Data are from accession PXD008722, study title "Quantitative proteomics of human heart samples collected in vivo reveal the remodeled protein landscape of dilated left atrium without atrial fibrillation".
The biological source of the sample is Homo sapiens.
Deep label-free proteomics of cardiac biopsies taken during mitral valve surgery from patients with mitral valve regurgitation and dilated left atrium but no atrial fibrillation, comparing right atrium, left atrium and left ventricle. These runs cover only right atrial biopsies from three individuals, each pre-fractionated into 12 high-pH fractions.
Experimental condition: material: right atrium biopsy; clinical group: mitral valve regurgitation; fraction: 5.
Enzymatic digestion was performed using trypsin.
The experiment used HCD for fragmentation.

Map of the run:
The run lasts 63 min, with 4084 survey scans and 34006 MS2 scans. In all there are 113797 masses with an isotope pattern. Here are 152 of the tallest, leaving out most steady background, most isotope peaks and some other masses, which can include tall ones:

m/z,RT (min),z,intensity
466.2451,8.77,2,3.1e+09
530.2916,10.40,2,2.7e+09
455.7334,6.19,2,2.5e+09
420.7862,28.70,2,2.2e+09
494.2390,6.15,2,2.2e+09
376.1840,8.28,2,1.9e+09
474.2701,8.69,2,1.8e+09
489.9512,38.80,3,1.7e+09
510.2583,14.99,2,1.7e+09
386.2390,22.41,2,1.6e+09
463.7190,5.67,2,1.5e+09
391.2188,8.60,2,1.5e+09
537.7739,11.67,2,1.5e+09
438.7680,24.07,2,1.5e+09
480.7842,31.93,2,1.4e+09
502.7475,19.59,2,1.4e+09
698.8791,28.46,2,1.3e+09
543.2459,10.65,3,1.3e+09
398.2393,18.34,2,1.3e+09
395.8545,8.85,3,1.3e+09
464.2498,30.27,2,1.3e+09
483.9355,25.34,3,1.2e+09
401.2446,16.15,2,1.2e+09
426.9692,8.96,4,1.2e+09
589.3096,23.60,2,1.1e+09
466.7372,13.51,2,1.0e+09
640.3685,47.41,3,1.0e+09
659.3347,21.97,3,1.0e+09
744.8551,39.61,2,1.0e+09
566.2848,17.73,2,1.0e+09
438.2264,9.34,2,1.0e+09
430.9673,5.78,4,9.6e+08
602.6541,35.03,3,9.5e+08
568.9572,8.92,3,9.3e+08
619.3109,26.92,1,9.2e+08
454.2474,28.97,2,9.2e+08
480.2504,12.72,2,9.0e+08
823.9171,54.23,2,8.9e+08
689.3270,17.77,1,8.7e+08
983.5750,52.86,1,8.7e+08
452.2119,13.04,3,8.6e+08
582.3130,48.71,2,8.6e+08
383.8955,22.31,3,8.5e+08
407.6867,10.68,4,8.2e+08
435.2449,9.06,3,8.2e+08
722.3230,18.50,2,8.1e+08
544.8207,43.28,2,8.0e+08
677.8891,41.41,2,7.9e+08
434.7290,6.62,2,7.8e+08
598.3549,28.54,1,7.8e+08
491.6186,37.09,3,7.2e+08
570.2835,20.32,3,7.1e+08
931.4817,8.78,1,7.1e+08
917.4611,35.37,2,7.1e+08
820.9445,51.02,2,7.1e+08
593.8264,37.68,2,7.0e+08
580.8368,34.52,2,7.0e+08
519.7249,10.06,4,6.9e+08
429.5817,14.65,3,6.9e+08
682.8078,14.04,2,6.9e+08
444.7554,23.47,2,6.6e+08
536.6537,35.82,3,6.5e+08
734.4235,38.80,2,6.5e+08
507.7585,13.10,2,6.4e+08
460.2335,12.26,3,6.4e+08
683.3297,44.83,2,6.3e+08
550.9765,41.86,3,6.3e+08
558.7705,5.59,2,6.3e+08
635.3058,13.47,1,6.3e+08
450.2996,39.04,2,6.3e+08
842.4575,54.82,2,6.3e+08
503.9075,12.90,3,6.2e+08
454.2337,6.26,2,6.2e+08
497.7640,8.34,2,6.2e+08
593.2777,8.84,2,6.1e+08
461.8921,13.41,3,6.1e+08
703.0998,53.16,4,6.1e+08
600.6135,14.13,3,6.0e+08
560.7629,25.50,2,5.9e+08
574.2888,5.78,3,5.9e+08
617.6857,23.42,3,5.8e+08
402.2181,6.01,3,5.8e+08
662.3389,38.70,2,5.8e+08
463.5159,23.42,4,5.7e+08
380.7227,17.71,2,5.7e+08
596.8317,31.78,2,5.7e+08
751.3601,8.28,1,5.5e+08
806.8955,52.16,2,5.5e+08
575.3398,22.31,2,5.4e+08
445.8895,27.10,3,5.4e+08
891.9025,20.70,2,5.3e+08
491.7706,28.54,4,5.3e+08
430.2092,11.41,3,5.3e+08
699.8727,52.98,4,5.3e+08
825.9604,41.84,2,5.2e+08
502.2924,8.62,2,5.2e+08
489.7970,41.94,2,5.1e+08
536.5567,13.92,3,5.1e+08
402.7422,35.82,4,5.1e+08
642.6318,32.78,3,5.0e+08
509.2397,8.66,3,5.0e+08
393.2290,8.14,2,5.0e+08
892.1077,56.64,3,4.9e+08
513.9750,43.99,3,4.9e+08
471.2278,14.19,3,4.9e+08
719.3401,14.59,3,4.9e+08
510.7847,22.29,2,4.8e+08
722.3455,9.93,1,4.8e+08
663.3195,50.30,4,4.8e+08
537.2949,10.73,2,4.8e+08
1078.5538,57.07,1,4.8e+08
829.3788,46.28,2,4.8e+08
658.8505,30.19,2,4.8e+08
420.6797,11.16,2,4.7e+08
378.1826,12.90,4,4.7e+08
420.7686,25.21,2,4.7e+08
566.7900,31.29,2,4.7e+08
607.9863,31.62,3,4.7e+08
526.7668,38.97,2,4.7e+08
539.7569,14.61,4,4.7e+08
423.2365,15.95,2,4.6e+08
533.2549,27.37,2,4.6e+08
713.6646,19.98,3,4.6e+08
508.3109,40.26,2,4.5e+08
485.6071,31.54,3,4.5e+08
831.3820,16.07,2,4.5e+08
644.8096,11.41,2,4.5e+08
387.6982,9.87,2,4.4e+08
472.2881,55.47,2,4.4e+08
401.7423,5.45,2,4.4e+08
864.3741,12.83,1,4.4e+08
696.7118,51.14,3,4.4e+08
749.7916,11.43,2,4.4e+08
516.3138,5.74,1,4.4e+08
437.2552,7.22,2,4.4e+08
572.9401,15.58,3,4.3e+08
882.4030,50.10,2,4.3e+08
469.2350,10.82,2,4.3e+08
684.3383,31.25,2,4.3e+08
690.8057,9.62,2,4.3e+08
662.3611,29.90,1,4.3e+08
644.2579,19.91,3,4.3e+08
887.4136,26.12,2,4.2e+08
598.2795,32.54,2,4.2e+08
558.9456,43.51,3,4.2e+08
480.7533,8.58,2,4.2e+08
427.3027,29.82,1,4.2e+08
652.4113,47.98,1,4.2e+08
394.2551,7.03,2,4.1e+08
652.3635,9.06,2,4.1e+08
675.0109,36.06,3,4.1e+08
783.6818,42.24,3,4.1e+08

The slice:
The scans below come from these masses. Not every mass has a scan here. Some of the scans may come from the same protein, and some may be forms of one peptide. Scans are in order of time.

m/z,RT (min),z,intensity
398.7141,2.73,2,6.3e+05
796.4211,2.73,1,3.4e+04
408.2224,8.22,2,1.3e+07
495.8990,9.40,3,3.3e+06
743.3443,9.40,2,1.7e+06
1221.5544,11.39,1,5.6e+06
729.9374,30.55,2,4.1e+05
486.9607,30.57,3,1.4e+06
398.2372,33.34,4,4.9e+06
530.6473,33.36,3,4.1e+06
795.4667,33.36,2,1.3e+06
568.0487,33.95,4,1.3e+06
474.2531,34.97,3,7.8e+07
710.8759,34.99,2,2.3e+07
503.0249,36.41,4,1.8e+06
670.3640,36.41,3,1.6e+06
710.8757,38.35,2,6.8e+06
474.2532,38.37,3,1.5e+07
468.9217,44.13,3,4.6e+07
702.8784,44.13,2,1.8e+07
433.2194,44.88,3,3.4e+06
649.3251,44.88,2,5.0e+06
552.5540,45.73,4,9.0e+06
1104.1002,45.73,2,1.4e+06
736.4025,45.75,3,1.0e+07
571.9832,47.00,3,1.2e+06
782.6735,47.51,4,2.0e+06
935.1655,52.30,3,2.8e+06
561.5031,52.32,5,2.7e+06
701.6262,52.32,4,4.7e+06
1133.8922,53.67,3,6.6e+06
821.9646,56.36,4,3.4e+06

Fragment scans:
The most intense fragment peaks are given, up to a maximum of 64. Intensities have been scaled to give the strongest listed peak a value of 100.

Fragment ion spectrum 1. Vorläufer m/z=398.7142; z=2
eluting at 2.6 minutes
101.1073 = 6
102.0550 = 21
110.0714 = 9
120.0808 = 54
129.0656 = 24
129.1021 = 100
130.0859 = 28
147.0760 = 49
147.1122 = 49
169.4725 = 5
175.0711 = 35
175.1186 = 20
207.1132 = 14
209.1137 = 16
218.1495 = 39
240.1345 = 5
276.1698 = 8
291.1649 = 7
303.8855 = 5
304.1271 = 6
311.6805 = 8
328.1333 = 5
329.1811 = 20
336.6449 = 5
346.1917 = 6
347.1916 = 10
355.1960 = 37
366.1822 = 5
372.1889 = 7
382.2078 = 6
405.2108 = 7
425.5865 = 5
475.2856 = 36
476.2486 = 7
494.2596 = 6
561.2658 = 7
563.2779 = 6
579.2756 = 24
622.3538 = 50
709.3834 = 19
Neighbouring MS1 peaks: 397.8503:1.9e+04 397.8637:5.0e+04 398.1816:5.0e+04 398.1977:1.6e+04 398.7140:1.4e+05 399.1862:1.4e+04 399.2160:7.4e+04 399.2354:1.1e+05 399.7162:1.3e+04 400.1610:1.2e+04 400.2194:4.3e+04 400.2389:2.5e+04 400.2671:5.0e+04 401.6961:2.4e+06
Assignments:
101.1073,Imm-K
102.0550,Imm-E
120.0808,Imm-F
129.1021,y1-H2O
130.0859,y1-NH3
147.0760,a2
147.1122,y1
175.0711,b2
218.1495,y2
276.1698,int FK
304.1271,b3-H2O
311.6805,y5 2+
329.1811,y3-H2O
346.1917,y6-H2O 2+
347.1916,y3
355.1960,y6 2+
405.2108,int FKE
475.2856,y4
476.2486,int FKEA
561.2658,b5-H2O
579.2756,b5
622.3538,y5
709.3834,y6
Ranked matches:
  SSFKEAK (0.99)
Protein: Fibroleukin (FGL2, Q14314)

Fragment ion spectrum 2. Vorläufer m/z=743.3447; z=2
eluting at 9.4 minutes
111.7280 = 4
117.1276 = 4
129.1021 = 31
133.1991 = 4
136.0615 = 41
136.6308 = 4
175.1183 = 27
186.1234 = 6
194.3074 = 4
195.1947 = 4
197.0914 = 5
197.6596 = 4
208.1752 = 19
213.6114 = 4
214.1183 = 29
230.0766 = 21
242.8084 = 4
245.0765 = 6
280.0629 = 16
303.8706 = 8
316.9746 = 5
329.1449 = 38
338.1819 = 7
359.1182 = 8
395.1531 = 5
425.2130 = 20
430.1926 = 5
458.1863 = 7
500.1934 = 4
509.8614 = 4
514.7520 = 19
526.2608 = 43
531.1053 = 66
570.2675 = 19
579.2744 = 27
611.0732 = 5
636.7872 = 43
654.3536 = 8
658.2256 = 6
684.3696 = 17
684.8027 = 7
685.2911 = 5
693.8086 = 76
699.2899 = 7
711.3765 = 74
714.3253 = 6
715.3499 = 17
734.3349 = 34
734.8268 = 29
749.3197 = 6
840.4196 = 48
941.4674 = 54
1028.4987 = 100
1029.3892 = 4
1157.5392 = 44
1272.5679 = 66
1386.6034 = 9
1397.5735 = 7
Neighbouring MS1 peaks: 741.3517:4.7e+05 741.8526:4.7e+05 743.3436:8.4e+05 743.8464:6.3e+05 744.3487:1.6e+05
Assignments:
175.1183,y1
186.1234,a2
197.0914,b2-NH3
214.1183,b2
230.0766,int ND
245.0765,int DE
329.1449,b3
338.1819,y2
359.1182,int NDE
425.2130,y3
430.1926,a4
458.1863,b4
514.7520,y9 2+
526.2608,y4
570.2675,y10-H2O 2+
579.2744,y10 2+
636.7872,y11 2+
654.3536,y5
684.8027,y12-H2O 2+
685.2911,y12-NH3 2+
693.8086,y12 2+
711.3765,y6
734.3349,p-H2O 2+
734.8268,p-NH3 2+
840.4196,y7
941.4674,y8
1028.4987,y9
1157.5392,y10
1272.5679,y11
1386.6034,y12
Ranked matches:
  VNDESTEGKTSYR (0.99)
Protein: Apolipoprotein B-100 (APOB, P04114)

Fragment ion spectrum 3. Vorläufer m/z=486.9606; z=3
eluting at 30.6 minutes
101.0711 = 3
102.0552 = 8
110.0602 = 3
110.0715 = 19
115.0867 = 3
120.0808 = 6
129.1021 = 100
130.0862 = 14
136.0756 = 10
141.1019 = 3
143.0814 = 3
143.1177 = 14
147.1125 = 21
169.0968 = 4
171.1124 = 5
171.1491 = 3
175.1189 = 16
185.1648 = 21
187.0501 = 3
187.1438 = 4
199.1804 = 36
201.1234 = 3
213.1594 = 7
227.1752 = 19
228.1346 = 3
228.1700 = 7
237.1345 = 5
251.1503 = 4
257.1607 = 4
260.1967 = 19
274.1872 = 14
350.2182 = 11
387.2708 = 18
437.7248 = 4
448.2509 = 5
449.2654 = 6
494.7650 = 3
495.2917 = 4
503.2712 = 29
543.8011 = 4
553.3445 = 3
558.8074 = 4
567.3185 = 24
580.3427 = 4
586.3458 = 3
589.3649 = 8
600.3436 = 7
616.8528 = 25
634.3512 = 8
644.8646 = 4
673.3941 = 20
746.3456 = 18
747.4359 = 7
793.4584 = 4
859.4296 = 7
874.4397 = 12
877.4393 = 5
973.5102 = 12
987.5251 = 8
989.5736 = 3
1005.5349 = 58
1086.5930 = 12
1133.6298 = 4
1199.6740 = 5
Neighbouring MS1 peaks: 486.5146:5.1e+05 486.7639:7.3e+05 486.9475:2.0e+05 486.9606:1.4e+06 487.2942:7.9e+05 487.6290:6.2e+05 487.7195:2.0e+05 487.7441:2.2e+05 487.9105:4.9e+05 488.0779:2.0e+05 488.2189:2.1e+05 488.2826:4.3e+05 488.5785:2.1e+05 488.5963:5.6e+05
Assignments:
102.0552,Imm-E
120.0808,Imm-F
129.1021,y1-H2O
130.0862,y1-NH3
147.1125,y1
185.1648,int LV-CO
199.1804,a2
213.1594,int LV
227.1752,b2
228.1700,int VK
260.1967,y2
449.2654,y11 3+
503.2712,y8 2+
558.8074,y9-NH3 2+
567.3185,y9 2+
600.3436,b10 2+
616.8528,y10 2+
673.3941,y11 2+
746.3456,int PDRTFE
793.4584,y6
987.5251,y8-H2O
1005.5349,y8
1133.6298,y9
1199.6740,b10
Ranked matches:
  ILVKPDRTFEIK (0.99)
Protein: Large ribosomal subunit protein uL11m (MRPL11, Q9Y3B7)

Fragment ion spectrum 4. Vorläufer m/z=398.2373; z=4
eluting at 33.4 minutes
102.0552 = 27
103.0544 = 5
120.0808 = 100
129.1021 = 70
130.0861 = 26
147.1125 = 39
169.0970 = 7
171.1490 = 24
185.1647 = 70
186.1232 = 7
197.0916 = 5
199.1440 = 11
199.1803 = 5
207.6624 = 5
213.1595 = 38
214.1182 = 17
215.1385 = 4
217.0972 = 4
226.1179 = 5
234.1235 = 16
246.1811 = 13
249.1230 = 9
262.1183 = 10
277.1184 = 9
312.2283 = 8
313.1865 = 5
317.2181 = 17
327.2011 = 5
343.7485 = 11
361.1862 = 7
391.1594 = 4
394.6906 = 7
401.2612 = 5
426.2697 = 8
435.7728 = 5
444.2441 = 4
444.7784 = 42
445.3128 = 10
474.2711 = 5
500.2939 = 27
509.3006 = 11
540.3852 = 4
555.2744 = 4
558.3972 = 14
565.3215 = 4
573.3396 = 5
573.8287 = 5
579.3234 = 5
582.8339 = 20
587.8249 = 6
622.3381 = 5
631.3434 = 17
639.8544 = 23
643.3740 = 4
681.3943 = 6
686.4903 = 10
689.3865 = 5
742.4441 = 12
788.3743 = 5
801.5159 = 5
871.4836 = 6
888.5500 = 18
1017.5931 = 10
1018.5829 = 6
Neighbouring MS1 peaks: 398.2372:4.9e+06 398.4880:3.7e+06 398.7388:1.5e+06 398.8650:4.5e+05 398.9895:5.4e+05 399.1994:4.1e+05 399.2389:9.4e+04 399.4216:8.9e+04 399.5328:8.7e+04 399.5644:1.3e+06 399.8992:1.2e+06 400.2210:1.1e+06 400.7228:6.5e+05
Assignments:
102.0552,Imm-E
120.0808,Imm-F
129.1021,y1-H2O
130.0861,y1-NH3
147.1125,y1
171.1490,int VV-CO
185.1647,a2
186.1232,int VN-CO
199.1440,int VV
213.1595,b2
214.1182,int VN
234.1235,int NF-CO
246.1811,y2
249.1230,int FE-CO
262.1183,int NF
277.1184,int FE
312.2283,b3
313.1865,int VVN
317.2181,y3
343.7485,y6 2+
361.1862,int VNF
391.1594,int NFE
401.2612,y7 2+
426.2697,b4
435.7728,y8-H2O 2+
444.2441,int SDKL
444.7784,y8 2+
445.3128,y4
500.2939,y9-H2O 2+
509.3006,y9 2+
558.3972,y5
573.3396,b5
573.8287,y10-H2O 2+
582.8339,y10 2+
631.3434,y11-NH3 2+
639.8544,y11 2+
686.4903,y6
689.3865,y12 2+
801.5159,y7
888.5500,y8
1017.5931,y9
Ranked matches:
  LVVNFESDKLKAVK (0.99)
Protein: Protein-glutamine gamma-glutamyltransferase 2 (TGM2, P21980)

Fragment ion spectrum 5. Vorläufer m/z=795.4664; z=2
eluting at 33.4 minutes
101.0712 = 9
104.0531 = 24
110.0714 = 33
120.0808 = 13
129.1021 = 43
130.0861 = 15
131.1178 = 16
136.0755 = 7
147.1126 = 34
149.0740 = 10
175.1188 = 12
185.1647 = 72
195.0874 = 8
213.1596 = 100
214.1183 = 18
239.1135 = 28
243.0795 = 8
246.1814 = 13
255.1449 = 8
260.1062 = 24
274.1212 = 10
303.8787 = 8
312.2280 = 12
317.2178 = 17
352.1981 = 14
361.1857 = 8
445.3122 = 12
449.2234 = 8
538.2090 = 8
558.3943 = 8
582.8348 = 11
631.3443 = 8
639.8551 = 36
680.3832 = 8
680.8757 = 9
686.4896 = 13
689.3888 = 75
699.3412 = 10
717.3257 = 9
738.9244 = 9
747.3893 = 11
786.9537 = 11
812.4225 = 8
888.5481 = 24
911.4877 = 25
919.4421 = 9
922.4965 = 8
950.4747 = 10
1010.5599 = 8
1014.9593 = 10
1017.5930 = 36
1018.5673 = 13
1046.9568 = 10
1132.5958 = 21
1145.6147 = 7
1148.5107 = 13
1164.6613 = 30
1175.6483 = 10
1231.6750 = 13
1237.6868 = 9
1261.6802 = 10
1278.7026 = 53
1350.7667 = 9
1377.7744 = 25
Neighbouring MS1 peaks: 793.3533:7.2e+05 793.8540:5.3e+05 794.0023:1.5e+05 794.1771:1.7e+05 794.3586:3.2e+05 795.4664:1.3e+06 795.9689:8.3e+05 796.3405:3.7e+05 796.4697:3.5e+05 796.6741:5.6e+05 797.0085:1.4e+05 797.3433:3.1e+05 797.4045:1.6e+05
Same neutral mass as scan 4, in a different charge state and at about the same time. The peaks in common include scan 4's y4, y5, y6, y8, y9, y10 2+, y11 2+ and y12 2+.
Assignments:
120.0808,Imm-F
129.1021,y1-H2O
130.0861,y1-NH3
147.1126,y1
185.1647,a2
213.1596,b2
214.1183,int VN
246.1814,y2
312.2280,b3
317.2178,y3
361.1857,int VNF
445.3122,y4
558.3943,y5
582.8348,y10 2+
631.3443,y11-NH3 2+
639.8551,y11 2+
680.3832,y12-H2O 2+
680.8757,y12-NH3 2+
686.4896,y6
689.3888,y12 2+
738.9244,y13 2+
786.9537,p-NH3 2+
888.5481,y8
1017.5930,y9
1145.6147,b10
1164.6613,y10
1261.6802,y11-NH3
1278.7026,y11
1377.7744,y12
Ranked matches:
  LVVNFESDKLKAVK (0.99)
Protein: Protein-glutamine gamma-glutamyltransferase 2 (TGM2, P21980)

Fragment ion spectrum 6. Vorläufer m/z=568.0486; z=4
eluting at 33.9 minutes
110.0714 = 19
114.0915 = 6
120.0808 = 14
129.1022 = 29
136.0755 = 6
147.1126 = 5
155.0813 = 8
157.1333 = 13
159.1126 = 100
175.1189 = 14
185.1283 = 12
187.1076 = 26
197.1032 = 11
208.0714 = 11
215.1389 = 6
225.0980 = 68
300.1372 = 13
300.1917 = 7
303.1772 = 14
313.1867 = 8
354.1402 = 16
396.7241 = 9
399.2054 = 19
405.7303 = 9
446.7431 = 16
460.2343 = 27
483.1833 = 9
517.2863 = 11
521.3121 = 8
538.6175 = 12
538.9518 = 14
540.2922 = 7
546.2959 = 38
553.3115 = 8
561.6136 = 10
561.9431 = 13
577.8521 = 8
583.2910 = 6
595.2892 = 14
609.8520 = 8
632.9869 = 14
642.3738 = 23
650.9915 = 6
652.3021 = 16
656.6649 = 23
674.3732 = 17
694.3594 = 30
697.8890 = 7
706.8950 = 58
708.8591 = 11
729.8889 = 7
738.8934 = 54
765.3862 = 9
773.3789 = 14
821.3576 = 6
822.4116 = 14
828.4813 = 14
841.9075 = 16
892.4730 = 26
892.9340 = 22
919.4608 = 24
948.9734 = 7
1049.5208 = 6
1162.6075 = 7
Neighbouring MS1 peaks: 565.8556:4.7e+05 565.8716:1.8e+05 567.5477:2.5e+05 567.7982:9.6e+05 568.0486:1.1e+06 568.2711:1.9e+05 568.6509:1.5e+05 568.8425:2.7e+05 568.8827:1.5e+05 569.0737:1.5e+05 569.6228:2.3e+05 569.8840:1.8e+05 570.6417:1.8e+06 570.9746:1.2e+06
Assignments:
110.0714,Imm-H
120.0808,Imm-F
136.0755,Imm-Y
159.1126,a2
175.1189,y1
187.1076,b2
300.1917,b3
303.1772,y2
460.2343,y8 2+
561.6136,y14 3+
561.9431,y14 3+ M+1
632.9869,y16 3+
652.3021,y5
656.6649,y17 3+
694.3594,y18 3+
708.8591,y12 2+
765.3862,y6
773.3789,y13 2+
822.4116,y7
841.9075,y14 2+
919.4608,y8
948.9734,y16 2+
Ranked matches:
  SVLALTHEGRFHPGLGYEQR picked at isotope +2 (0.99)
Protein: Prostaglandin F2 receptor negative regulator (PTGFRN, Q9P2B2)

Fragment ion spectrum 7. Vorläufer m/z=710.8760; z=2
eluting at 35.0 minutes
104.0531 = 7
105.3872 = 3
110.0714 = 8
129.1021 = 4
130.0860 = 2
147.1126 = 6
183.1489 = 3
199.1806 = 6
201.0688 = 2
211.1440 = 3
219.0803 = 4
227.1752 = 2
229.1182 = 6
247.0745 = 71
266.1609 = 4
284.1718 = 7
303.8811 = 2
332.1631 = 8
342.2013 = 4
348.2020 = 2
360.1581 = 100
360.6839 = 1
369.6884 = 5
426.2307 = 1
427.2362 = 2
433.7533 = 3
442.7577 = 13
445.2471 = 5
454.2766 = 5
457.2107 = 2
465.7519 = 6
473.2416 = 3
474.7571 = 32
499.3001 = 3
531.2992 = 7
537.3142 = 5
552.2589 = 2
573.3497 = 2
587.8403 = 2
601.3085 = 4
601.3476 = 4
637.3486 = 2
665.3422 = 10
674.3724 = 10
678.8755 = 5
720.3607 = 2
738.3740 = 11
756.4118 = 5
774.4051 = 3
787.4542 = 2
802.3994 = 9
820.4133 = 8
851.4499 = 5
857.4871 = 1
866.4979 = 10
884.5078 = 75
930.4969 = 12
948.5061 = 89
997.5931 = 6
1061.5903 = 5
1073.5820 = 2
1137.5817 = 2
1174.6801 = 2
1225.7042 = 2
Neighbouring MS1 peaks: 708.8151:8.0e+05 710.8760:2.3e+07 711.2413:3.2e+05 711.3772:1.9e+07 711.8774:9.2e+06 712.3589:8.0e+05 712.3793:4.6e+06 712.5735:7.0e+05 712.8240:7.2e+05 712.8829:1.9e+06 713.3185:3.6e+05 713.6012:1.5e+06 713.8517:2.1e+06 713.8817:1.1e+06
Assignments:
104.0531,Imm-M
110.0714,Imm-H
129.1021,y1-H2O
130.0860,y1-NH3
147.1126,y1
183.1489,int LP-CO
199.1806,int LL-CO
211.1440,int LP
219.0803,a2
227.1752,int LL
229.1182,int DL
247.0745,b2
266.1609,y2-H2O
284.1718,y2
332.1631,a3
342.2013,int DLL
348.2020,int PLH
360.1581,b3
369.6884,y6 2+
426.2307,y7 2+
442.7577,y8-CH4SO 2+
445.2471,a4
454.2766,y4
473.2416,b4
474.7571,y8 2+
499.3001,y9-CH4SO 2+
531.2992,y9 2+
537.3142,y5-CH4SO
552.2589,int PLHM(ox)G
587.8403,y10 2+
601.3085,y5
665.3422,int PLHM(ox)GL
674.3724,y6-CH4SO
678.8755,p-CH4SO 2+
738.3740,y6
787.4542,y7-CH4SO
851.4499,y7
884.5078,y8-CH4SO
948.5061,y8
997.5931,y9-CH4SO
1061.5903,y9
1073.5820,b10-CH4SO
1137.5817,b10
1174.6801,y10
1225.7042,y11-CH4SO
Ranked matches:
  MDLLPLHM(ox)GLHK (0.99)
Protein: Protein-glutamine gamma-glutamyltransferase 2 (TGM2, P21980)

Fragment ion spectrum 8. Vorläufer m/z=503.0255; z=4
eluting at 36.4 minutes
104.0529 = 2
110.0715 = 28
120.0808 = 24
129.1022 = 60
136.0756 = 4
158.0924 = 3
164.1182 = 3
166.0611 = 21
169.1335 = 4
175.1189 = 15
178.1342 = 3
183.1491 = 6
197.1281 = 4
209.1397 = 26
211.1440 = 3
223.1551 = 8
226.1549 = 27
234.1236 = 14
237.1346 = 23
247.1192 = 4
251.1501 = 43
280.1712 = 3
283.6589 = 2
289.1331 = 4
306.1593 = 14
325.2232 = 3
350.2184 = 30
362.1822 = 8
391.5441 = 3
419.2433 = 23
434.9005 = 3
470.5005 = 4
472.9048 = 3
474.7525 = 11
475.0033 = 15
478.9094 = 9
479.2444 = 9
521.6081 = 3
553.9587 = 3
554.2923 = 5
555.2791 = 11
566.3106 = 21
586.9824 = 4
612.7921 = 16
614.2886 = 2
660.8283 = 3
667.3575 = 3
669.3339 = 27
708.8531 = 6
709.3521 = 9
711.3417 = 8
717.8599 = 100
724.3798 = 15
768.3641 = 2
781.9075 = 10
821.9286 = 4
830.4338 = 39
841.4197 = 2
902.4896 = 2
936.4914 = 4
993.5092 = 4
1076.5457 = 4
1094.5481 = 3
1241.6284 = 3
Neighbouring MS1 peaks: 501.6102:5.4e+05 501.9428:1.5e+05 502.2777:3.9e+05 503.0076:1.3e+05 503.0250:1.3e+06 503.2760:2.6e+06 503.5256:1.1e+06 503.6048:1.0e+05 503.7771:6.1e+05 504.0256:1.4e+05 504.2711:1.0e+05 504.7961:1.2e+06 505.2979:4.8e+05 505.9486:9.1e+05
Assignments:
104.0529,Imm-M
110.0715,Imm-H
120.0808,Imm-F
158.0924,y1-NH3
169.1335,int VP-CO
175.1189,y1
183.1491,int PL-CO
197.1281,int VP
209.1397,int HV-CO
211.1440,int PL
223.1551,a2
226.1549,int PK
237.1346,int HV
251.1501,b2
283.6589,y4 2+
289.1331,y2-NH3
306.1593,y2
325.2232,int VPK
350.2184,b3
419.2433,y3
474.7525,y16 4+
475.0033,y16 4+ M+1
478.9094,y12 3+
479.2444,y12 3+ M+1
521.6081,y13 3+
553.9587,y14 3+
554.2923,y14 3+ M+1
555.2791,y9 2+
566.3106,y4
586.9824,y15 3+
612.7921,y10 2+
667.3575,y5
669.3339,y11 2+
708.8531,y12-H2O 2+
709.3521,y12-NH3 2+
711.3417,int PLDRND
717.8599,y12 2+
724.3798,y6
781.9075,y13 2+
821.9286,y14-NH3 2+
830.4338,y14 2+
Ranked matches:
  IHVPKPLDRNDGTFLMR (0.99)
Protein: Protein O-glucosyltransferase 3 (POGLUT3, Q7Z4H8)

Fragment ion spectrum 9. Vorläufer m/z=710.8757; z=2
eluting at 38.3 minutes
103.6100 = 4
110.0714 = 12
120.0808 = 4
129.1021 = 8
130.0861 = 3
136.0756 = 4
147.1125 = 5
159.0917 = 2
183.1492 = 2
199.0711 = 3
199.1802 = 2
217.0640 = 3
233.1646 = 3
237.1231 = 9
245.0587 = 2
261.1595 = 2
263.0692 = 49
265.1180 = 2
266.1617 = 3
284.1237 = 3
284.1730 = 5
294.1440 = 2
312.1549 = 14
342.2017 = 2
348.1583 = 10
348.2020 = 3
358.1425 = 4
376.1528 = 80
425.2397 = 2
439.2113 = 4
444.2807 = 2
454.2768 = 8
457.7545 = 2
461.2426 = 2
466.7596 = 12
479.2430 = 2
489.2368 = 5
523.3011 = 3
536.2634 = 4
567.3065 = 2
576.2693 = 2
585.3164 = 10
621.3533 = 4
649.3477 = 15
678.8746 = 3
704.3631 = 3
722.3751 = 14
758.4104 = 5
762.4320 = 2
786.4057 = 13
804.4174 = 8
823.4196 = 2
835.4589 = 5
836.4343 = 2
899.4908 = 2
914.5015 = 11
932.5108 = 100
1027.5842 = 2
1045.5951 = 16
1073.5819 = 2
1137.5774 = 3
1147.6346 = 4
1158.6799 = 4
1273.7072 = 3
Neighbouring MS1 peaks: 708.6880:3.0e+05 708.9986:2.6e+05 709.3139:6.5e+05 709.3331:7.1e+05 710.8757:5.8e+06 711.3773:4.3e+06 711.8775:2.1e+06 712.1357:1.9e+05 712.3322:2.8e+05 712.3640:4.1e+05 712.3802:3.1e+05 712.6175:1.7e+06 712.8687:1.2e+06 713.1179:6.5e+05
The same precursor as scan 7, but 3 min later. A modification may sit on another residue here, which would move the fragments between the two sites. Recurring here: scan 7's b10, y1, y2 and y4.
Assignments:
110.0714,Imm-H
129.1021,y1-H2O
130.0861,y1-NH3
147.1125,y1
199.0711,b2-CH4SO
245.0587,b2-H2O
263.0692,b2
266.1617,y2-H2O
284.1730,y2
312.1549,b3-CH4SO
342.2017,int DLL
348.1583,a3
348.2020,int PLH
358.1425,b3-H2O
376.1528,b3
425.2397,b4-CH4SO
439.2113,int LHMG
454.2768,y4
461.2426,a4
466.7596,y8 2+
479.2430,int PLHM
489.2368,b4
523.3011,y9 2+
536.2634,int PLHMG
585.3164,y5
649.3477,int PLHMGL
678.8746,p-CH4SO 2+
722.3751,y6
835.4589,y7
836.4343,b7
932.5108,y8
1045.5951,y9
1073.5819,b10-CH4SO
1137.5774,b10
1158.6799,y10
1273.7072,y11
Ranked matches:
  M(ox)DLLPLHMGLHK (0.99)
Protein: Protein-glutamine gamma-glutamyltransferase 2 (TGM2, P21980)

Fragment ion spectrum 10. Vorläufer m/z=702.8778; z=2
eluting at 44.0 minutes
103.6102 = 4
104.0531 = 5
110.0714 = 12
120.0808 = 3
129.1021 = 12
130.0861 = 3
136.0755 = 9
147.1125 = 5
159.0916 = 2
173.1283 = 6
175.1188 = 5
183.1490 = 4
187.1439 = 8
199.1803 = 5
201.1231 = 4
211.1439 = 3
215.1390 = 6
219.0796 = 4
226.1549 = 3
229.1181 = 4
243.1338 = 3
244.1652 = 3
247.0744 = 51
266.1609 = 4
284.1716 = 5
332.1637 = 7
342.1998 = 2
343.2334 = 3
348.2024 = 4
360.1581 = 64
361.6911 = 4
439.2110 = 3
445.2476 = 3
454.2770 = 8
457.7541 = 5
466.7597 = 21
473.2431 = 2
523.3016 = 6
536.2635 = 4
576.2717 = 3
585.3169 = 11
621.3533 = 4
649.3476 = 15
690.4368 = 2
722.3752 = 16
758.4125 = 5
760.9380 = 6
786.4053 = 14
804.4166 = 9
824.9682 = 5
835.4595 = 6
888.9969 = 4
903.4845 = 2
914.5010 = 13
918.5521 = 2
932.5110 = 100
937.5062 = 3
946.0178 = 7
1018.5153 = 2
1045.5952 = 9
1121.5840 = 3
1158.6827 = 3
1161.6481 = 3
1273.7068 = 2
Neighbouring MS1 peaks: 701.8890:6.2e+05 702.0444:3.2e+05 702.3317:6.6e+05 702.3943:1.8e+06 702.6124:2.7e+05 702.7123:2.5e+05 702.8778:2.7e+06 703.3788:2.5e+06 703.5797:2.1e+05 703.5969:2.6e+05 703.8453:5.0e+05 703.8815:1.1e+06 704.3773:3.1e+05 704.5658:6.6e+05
Against scan 9, the neutral mass is about 16.00 Da lighter. The peaks in common include that scan's y6, y7, y8, y8 2+, y9, y9 2+, y10 and y11. Moved by the same mass: scan 9's b2 to 247.0744, b3 to 360.1581, b4 to 473.2431, b10 to 1121.5840.
Assignments:
104.0531,Imm-M
110.0714,Imm-H
129.1021,y1-H2O
130.0861,y1-NH3
147.1125,y1
183.1490,int LP-CO
201.1231,int DL-CO
211.1439,int LP
219.0796,a2
229.1181,int DL
247.0744,b2
266.1609,y2-H2O
284.1716,y2
332.1637,a3
342.1998,int DLL
348.2024,int PLH
360.1581,b3
361.6911,y6 2+
439.2110,int LHMG
445.2476,a4
454.2770,y4
466.7597,y8 2+
473.2431,b4
523.3016,y9 2+
536.2635,int PLHMG
585.3169,y5
649.3476,int PLHMGL
722.3752,y6
835.4595,y7
932.5110,y8
1045.5952,y9
1121.5840,b10
1158.6827,y10
1273.7068,y11
Ranked matches:
  MDLLPLHMGLHK (0.99)
Protein: Protein-glutamine gamma-glutamyltransferase 2 (TGM2, P21980)

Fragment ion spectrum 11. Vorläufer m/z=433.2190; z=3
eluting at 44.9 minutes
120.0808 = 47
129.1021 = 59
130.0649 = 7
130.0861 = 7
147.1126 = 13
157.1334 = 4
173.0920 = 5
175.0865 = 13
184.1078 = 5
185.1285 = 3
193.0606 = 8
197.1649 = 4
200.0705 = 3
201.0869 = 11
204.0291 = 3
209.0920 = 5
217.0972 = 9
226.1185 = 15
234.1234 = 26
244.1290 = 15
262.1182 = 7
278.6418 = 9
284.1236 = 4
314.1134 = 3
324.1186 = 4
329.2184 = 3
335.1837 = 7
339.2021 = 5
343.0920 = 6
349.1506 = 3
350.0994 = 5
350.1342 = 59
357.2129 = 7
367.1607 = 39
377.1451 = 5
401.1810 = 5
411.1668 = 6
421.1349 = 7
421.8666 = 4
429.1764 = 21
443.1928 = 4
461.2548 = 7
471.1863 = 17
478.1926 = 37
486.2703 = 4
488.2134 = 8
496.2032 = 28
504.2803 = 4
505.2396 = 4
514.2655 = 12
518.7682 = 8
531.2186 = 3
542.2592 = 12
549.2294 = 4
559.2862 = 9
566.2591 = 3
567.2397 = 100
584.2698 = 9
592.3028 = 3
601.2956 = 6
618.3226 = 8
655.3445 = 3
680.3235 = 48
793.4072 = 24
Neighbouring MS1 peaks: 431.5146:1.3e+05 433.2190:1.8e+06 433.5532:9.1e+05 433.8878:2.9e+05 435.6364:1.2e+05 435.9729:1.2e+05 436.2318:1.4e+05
Assignments:
120.0808,Imm-F
129.1021,y1-H2O
130.0861,y1-NH3
147.1126,y1
234.1234,a2
262.1182,b2
349.1506,a3
357.2129,int DKL
377.1451,b3
461.2548,y7 2+
488.2134,b4-NH3
504.2803,int FDKL
505.2396,b4
518.7682,y8 2+
592.3028,y9 2+
601.2956,b5-NH3
618.3226,b5
680.3235,y5
793.4072,y6
Ranked matches:
  NFDKLVSEW(diox)K (0.45)
  NFDKVLSEW(diox)K (0.15)
Two adjacent residues could be the other way round.

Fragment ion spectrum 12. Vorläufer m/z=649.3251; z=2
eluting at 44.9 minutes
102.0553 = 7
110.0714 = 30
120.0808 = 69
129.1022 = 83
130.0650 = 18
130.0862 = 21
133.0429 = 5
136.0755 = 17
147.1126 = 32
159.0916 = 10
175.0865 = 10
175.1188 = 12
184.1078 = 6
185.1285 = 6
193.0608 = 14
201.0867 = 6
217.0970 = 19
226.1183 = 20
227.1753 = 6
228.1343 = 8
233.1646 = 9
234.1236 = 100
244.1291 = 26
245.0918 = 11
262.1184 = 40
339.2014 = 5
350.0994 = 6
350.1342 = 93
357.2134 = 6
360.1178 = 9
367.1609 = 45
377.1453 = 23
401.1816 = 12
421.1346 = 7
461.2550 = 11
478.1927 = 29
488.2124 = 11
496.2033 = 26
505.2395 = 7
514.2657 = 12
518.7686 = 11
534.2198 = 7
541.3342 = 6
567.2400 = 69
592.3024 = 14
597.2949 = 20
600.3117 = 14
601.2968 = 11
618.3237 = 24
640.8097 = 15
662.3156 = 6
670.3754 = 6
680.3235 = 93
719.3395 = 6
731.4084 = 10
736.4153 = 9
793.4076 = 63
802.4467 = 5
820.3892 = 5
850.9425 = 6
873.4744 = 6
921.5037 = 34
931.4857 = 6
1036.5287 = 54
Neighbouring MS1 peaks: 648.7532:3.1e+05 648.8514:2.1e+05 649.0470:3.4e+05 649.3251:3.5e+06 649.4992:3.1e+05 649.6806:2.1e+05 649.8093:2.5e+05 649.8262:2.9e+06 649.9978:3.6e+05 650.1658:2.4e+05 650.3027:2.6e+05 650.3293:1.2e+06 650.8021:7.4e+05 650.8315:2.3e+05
Assignments:
102.0553,Imm-E
120.0808,Imm-F
129.1022,y1-H2O
130.0862,y1-NH3
147.1126,y1
159.0916,Imm-W
234.1236,a2
244.1291,int DK
245.0918,b2-NH3
262.1184,b2
357.2134,int DKL
360.1178,b3-NH3
377.1453,b3
461.2550,y7 2+
488.2124,b4-NH3
505.2395,b4
518.7686,y8 2+
534.2198,int VSEW(diox)
592.3024,y9 2+
600.3117,b5-H2O
601.2968,b5-NH3
618.3237,b5
640.8097,p-NH3 2+
662.3156,y5-H2O
680.3235,y5
793.4076,y6
921.5037,y7
1036.5287,y8
Ranked matches:
  NFDKLVSEW(diox)K (0.75)

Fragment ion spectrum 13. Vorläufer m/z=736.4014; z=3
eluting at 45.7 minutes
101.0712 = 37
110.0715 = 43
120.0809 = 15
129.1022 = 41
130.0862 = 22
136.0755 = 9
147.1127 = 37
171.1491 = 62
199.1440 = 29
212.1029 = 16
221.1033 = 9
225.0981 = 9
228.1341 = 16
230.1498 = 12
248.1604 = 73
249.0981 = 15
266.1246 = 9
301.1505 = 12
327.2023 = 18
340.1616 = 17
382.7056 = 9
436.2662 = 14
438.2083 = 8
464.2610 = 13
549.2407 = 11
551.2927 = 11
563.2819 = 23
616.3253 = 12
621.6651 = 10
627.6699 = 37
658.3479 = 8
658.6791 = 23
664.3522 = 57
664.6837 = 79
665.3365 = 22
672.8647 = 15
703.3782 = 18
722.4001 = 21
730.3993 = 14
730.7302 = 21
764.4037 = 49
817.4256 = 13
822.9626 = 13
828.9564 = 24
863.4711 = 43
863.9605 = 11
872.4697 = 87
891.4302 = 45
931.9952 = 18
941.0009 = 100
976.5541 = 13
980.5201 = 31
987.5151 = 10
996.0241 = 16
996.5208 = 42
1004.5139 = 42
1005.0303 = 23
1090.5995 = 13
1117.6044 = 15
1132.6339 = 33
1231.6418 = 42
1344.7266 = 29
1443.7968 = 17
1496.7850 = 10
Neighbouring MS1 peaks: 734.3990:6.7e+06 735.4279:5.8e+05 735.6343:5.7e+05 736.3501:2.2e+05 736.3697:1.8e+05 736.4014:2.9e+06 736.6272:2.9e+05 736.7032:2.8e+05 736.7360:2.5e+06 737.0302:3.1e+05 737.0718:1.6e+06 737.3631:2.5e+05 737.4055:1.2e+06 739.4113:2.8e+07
Assignments:
101.0712,Imm-Q
110.0715,Imm-H
129.1022,y1-H2O
130.0862,y1-NH3
147.1127,y1
171.1491,a2
199.1440,b2
225.0981,int HS
228.1341,int VQ
230.1498,y2-H2O
248.1604,y2
266.1246,int QH
301.1505,int SNV
327.2023,b3
382.7056,b7 2+
436.2662,a4
438.2083,int HSNV
464.2610,b4
551.2927,b5
563.2819,y4
616.3253,y10 2+
627.6699,y16 3+
664.3522,y11-NH3 2+
665.3365,b6
672.8647,y11 2+
703.3782,y18 3+
722.4001,y12 2+
730.3993,p-H2O 3+
730.7302,p-NH3 3+
764.4037,b7
822.9626,b15 2+
828.9564,y14 2+
863.4711,b8
863.9605,y15-NH3 2+
872.4697,y15 2+
891.4302,y7
931.9952,y16-H2O 2+
941.0009,y16 2+
976.5541,b9
980.5201,b17 2+
996.0241,y17-H2O 2+
996.5208,y17-NH3 2+
1004.5139,y8
1005.0303,y17 2+
1090.5995,b10
1117.6044,y9
1231.6418,y10
1344.7266,y11
1443.7968,y12
Ranked matches:
  VVQHSNVVINLIGRDWETK (0.99)
Protein: NADH dehydrogenase [ubiquinone] 1 alpha subcomplex subunit 9, mitochondrial (NDUFA9, Q16795)

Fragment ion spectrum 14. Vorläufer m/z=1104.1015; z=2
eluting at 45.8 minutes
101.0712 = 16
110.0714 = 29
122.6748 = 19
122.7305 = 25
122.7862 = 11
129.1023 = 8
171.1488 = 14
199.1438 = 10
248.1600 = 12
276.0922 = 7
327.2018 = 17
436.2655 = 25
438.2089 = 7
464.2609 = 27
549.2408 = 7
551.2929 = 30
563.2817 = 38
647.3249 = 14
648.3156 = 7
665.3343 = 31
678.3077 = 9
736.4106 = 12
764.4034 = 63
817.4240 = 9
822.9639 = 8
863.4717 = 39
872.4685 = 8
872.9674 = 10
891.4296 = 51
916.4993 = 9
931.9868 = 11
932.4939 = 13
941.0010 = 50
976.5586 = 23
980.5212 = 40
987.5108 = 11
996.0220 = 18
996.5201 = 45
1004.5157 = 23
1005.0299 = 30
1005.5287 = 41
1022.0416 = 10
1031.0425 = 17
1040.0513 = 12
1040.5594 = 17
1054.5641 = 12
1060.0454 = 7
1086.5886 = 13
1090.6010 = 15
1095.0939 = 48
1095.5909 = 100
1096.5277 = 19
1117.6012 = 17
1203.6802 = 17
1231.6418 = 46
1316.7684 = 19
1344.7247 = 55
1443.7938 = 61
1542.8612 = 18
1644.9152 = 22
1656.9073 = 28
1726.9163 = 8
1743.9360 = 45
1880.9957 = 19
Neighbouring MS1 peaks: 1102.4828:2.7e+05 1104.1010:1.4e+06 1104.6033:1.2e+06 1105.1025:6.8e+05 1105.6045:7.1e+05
The same neutral mass as scan 13, at another charge and at about the same time. Shared peaks include that scan's y8, y9, y10, y11, y12, y15 2+, y16 2+ and y17 2+.
Assignments:
101.0712,Imm-Q
110.0714,Imm-H
129.1023,y1-H2O
171.1488,a2
199.1438,b2
248.1600,y2
327.2018,b3
436.2655,a4
438.2089,int HSNV
464.2609,b4
551.2929,b5
563.2817,y4
647.3249,b6-H2O
665.3343,b6
678.3077,y5
736.4106,a7
764.4034,b7
822.9639,b15 2+
863.4717,b8
872.4685,y15 2+
872.9674,y15 2+ M+1
891.4296,y7
931.9868,y16-H2O 2+
932.4939,y16-NH3 2+
941.0010,y16 2+
976.5586,b9
980.5212,b17 2+
996.0220,y17-H2O 2+
996.5201,y17-NH3 2+
1004.5157,y8
1005.0299,y17 2+
1005.5287,y17 2+ M+1
1022.0416,b18-H2O 2+
1031.0425,b18 2+
1054.5641,y18 2+
1090.6010,b10
1095.0939,p-H2O 2+
1095.5909,p-NH3 2+
1117.6012,y9
1203.6802,b11
1231.6418,y10
1316.7684,b12
1344.7247,y11
1443.7938,y12
1542.8612,y13
1644.9152,b15
1656.9073,y14
1726.9163,y15-NH3
1743.9360,y15
1880.9957,y16
Ranked matches:
  VVQHSNVVINLIGRDWETK (0.99)
Protein: NADH dehydrogenase [ubiquinone] 1 alpha subcomplex subunit 9, mitochondrial (NDUFA9, Q16795)

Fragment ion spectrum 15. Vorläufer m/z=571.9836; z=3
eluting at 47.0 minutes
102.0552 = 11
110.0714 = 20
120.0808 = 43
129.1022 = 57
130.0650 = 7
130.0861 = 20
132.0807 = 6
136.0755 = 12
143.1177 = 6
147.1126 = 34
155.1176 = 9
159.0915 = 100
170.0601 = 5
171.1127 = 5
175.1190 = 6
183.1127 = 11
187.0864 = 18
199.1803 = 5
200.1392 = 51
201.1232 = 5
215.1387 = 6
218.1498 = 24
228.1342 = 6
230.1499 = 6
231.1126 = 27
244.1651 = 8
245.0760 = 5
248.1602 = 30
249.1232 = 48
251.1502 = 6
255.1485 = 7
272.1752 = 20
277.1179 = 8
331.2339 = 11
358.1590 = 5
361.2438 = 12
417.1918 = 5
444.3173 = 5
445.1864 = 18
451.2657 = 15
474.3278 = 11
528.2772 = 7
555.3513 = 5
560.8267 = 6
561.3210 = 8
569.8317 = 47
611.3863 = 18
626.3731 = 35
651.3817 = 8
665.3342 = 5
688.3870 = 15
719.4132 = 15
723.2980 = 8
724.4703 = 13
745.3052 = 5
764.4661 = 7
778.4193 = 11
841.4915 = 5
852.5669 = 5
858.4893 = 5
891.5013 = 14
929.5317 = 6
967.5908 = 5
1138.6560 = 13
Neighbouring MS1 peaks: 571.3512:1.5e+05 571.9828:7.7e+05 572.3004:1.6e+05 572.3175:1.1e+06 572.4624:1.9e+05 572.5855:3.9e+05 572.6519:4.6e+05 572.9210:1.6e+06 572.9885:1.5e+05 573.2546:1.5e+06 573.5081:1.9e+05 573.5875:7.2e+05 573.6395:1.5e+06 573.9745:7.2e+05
Assignments:
102.0552,a1
110.0714,Imm-H
120.0808,Imm-F
129.1022,y1-H2O
130.0861,y1-NH3
143.1177,int LG-CO
147.1126,y1
159.0915,Imm-W
171.1127,int LG
215.1387,int LT
230.1499,y2-H2O
248.1602,y2
249.1232,a2
251.1502,int IH
277.1179,b2
361.2438,y3
445.1864,b3-H2O
474.3278,y4
560.8267,y10-H2O 2+
561.3210,y10-NH3 2+
569.8317,y10 2+
611.3863,y5
626.3731,y11 2+
719.4132,y12 2+
724.4703,y6
852.5669,y7
967.5908,y8
1138.6560,y10
Ranked matches:
  EFWLGNDKIHLLTK (0.99)
Protein: Fibroleukin (FGL2, Q14314)

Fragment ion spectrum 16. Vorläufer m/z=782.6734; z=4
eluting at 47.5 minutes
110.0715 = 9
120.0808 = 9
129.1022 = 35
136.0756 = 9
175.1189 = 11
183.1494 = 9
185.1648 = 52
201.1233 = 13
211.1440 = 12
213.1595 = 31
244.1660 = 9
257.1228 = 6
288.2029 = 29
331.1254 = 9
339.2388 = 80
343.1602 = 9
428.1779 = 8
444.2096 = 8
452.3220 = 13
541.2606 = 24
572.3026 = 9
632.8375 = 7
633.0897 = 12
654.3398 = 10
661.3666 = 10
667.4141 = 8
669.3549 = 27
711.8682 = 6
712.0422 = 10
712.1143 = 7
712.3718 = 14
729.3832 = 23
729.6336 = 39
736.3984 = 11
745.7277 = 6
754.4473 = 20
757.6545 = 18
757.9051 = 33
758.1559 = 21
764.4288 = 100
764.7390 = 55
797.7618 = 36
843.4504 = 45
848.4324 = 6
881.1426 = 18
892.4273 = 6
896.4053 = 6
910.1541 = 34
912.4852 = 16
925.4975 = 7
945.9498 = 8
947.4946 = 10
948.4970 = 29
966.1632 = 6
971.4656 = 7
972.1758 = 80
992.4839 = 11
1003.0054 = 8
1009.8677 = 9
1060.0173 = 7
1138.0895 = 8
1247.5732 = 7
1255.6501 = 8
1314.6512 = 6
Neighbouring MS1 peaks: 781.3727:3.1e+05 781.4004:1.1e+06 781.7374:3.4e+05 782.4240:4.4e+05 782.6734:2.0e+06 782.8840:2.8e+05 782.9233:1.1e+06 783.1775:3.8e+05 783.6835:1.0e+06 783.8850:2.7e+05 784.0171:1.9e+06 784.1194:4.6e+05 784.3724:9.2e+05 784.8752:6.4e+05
Assignments:
110.0715,Imm-H
120.0808,Imm-F
175.1189,y1
185.1648,a2
201.1233,int SL
213.1595,b2
288.2029,y2
661.3666,y5
729.3832,y27 4+
729.6336,y27 4+ M+1
736.3984,b7
745.7277,y20 3+
757.6545,y28 4+
757.9051,y13-H2O 2+
764.7390,y21 3+
797.7618,y22 3+
843.4504,y23 3+
881.1426,y24 3+
910.1541,y25 3+
912.4852,y16 2+
948.4970,y26 3+
972.1758,y27 3+
1009.8677,y28 3+
1138.0895,y21-NH3 2+
Ranked matches:
  VLADSLHVGPSARPPPSLSLREGEPFELR picked at isotope +1 (0.90)
Protein: Prostaglandin F2 receptor negative regulator (PTGFRN, Q9P2B2)

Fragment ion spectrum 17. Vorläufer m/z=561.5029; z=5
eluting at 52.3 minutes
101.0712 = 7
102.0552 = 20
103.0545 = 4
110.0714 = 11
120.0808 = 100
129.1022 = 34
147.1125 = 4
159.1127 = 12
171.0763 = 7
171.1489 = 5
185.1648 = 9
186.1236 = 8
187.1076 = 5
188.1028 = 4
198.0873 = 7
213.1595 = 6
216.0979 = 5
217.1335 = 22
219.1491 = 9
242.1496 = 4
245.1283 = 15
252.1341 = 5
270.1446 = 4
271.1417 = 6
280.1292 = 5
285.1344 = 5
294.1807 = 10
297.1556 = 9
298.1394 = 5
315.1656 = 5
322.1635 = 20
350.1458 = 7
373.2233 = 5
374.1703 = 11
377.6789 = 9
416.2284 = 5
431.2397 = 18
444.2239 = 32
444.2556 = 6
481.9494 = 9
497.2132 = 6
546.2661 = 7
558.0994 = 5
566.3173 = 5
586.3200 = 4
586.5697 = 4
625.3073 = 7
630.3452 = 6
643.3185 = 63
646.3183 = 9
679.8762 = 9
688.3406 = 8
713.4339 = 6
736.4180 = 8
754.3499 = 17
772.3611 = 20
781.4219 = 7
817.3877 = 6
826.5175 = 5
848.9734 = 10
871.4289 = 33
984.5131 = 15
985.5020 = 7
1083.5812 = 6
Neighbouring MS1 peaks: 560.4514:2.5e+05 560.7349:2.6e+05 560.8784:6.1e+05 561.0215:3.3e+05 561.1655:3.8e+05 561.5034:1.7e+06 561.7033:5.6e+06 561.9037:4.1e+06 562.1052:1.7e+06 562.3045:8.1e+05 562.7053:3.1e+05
Assignments:
101.0712,a1
102.0552,Imm-E
110.0714,Imm-H
120.0808,Imm-F
129.1022,y1-H2O
147.1125,y1
159.1127,int SV-CO
185.1648,int VL-CO
186.1236,int GK
187.1076,int SV
188.1028,a2
198.0873,b2-H2O
213.1595,int VL
216.0979,b2
217.1335,int FP-CO
242.1496,int IQ
245.1283,int FP
285.1344,int HF
294.1807,y2
297.1556,b3-H2O
298.1394,b3-NH3
315.1656,b3
322.1635,y5 2+
350.1458,int PDH
373.2233,int KPF
374.1703,int PFE
377.6789,y6-H2O 2+
431.2397,y3
444.2239,b4-H2O
497.2132,int PDHF
546.2661,y4
558.0994,p-NH3 5+
566.3173,y14 3+
625.3073,y5-H2O
643.3185,y5
646.3183,int PFESGK
688.3406,b6-H2O
713.4339,int PFKIQV
754.3499,y6-H2O
772.3611,y6
781.4219,y20 3+
817.3877,b7-H2O
848.9734,y14 2+
871.4289,y7
984.5131,y8
1083.5812,y9
Ranked matches:
  QSVFPFESGKPFKIQVLVEPDHFK (0.99)
Protein: Galectin-3 (LGALS3, P17931)

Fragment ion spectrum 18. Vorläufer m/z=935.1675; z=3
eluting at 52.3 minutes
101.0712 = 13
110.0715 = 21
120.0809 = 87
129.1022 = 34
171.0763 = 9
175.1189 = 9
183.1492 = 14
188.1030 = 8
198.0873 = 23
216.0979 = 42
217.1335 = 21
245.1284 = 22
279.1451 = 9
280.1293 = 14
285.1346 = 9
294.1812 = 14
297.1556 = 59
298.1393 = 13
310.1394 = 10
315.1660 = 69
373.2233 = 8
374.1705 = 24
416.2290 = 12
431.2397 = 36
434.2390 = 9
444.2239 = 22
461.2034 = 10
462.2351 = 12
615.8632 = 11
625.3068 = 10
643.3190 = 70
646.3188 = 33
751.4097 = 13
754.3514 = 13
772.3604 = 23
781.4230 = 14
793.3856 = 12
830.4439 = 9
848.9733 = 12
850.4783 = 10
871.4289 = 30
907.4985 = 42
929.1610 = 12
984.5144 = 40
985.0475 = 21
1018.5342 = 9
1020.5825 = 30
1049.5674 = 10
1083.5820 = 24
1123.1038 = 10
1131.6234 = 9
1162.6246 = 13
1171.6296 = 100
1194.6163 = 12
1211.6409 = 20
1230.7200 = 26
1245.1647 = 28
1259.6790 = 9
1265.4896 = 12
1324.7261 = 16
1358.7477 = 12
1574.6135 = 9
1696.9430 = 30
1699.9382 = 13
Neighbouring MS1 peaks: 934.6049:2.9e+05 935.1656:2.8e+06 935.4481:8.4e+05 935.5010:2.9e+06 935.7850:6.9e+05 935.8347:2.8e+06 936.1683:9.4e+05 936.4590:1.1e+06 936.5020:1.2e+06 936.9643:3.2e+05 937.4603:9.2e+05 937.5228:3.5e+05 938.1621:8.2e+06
Same neutral mass as scan 17, at another charge and at about the same time. Shared peaks include scan 17's y2, y3, y5, y6, y7, y8, y9 and y14 2+.
Assignments:
101.0712,a1
110.0715,Imm-H
120.0809,Imm-F
129.1022,y1-H2O
188.1030,a2
198.0873,b2-H2O
216.0979,b2
217.1335,int FP-CO
245.1284,int FP
285.1346,int HF
294.1812,y2
297.1556,b3-H2O
298.1393,b3-NH3
315.1660,b3
373.2233,int KPF
374.1705,int PFE
431.2397,y3
434.2390,a4
444.2239,b4-H2O
461.2034,int PFES
462.2351,b4
625.3068,y5-H2O
643.3190,y5
646.3188,int PFESGK
754.3514,y6-H2O
772.3604,y6
830.4439,y21 3+
848.9733,y14 2+
871.4289,y7
929.1610,p-H2O 3+
984.5144,y8
985.0475,y17 2+
1049.5674,y18 2+
1083.5820,y9
1123.1038,y19 2+
1162.6246,y20-H2O 2+
1171.6296,y20 2+
1194.6163,y10-NH3
1211.6409,y10
1245.1647,y21 2+
1324.7261,y11
1696.9430,y14
Ranked matches:
  QSVFPFESGKPFKIQVLVEPDHFK (0.99)
Protein: Galectin-3 (LGALS3, P17931)

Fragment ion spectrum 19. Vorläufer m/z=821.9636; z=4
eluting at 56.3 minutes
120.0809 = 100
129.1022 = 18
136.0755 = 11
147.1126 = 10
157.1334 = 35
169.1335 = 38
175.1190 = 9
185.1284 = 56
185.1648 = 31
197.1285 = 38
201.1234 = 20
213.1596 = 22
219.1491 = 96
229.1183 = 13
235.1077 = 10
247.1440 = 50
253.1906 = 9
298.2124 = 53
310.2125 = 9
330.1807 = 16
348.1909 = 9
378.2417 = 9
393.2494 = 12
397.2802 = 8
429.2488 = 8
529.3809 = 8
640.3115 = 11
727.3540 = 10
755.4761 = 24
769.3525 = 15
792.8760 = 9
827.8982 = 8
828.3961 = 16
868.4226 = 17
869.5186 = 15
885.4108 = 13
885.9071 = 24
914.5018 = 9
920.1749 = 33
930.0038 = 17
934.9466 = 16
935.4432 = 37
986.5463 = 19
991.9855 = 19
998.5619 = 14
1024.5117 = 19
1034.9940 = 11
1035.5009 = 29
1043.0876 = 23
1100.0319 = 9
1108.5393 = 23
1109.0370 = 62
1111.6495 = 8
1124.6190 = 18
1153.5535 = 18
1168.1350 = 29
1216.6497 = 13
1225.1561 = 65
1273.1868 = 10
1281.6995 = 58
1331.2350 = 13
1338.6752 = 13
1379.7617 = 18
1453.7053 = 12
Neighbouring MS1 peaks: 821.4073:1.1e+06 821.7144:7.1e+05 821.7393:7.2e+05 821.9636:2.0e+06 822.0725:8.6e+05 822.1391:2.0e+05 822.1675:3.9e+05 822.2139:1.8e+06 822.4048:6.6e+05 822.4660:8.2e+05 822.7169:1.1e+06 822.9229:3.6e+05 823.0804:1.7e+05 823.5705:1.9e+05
Assignments:
136.0755,Imm-Y
157.1334,a2
175.1190,y1
185.1284,b2
298.2124,b3
310.2125,int PVI
378.2417,y6 2+
397.2802,b4
529.3809,y4
755.4761,y6
869.5186,y7
920.1749,y23 3+
930.0038,y15 2+
986.5463,y16 2+
998.5619,y8
1043.0876,y17 2+
1111.6495,y9
1124.6190,y18 2+
1168.1350,y19 2+
1216.6497,y20-NH3 2+
1225.1561,y20 2+
1273.1868,y21-NH3 2+
1281.6995,y21 2+
1331.2350,y22 2+
1379.7617,y23 2+
Ranked matches:
  ALLVEPVINSYLLAERDLYLENPEIKIR picked at isotope +1 (0.99)
Protein: Protein-glutamine gamma-glutamyltransferase 2 (TGM2, P21980)

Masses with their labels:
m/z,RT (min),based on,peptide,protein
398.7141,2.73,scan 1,SSFKEAK,FGL2
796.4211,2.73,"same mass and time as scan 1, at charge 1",SSFKEAK,FGL2
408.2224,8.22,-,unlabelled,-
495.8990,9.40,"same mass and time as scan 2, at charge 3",VNDESTEGKTSYR,APOB
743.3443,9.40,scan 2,VNDESTEGKTSYR,APOB
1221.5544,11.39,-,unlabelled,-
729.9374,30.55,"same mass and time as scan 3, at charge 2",ILVKPDRTFEIK,MRPL11
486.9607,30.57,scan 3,ILVKPDRTFEIK,MRPL11
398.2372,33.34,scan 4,LVVNFESDKLKAVK,TGM2
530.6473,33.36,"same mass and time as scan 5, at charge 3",LVVNFESDKLKAVK,TGM2
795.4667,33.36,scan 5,LVVNFESDKLKAVK,TGM2
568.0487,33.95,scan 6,SVLALTHEGRFHPGLGYEQR picked at isotope +2,PTGFRN
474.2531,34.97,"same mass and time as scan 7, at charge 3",MDLLPLHM(ox)GLHK,TGM2
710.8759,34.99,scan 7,MDLLPLHM(ox)GLHK,TGM2
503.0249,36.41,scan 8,IHVPKPLDRNDGTFLMR,POGLUT3
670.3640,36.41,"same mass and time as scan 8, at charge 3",IHVPKPLDRNDGTFLMR,POGLUT3
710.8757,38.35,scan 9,M(ox)DLLPLHMGLHK,TGM2
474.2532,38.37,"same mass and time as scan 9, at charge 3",M(ox)DLLPLHMGLHK,TGM2
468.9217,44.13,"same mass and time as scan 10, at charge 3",MDLLPLHMGLHK,TGM2
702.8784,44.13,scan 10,MDLLPLHMGLHK,TGM2
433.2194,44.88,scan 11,NFDKLVSEW(diox)K (only a guess),-
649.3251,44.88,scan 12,NFDKLVSEW(diox)K (uncertain),-
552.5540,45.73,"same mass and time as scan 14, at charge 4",VVQHSNVVINLIGRDWETK,NDUFA9
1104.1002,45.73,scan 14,VVQHSNVVINLIGRDWETK,NDUFA9
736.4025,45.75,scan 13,VVQHSNVVINLIGRDWETK,NDUFA9
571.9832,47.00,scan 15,EFWLGNDKIHLLTK,FGL2
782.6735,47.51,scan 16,VLADSLHVGPSARPPPSLSLREGEPFELR picked at isotope +1,PTGFRN
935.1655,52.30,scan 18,QSVFPFESGKPFKIQVLVEPDHFK,LGALS3
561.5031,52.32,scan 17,QSVFPFESGKPFKIQVLVEPDHFK,LGALS3
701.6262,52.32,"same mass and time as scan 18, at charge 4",QSVFPFESGKPFKIQVLVEPDHFK,LGALS3
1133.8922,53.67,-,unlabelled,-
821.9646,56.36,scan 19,ALLVEPVINSYLLAERDLYLENPEIKIR picked at isotope +1,TGM2

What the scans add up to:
- Scans 1 and 15: 2 peptides of Fibroleukin (FGL2, Q14314). These scans cover residues 281-294 and 423-429 of its 439 residues.
- Scans 4, 5, 7, 9, 10 and 19: 3 peptides of Protein-glutamine gamma-glutamyltransferase 2 (TGM2, P21980). These scans cover residues 565-592 and 652-677 of its 687 residues.
- Scans 6 and 16: 2 peptides of Prostaglandin F2 receptor negative regulator (PTGFRN, Q9P2B2). These scans cover residues 140-168 and 195-214 of its 879 residues.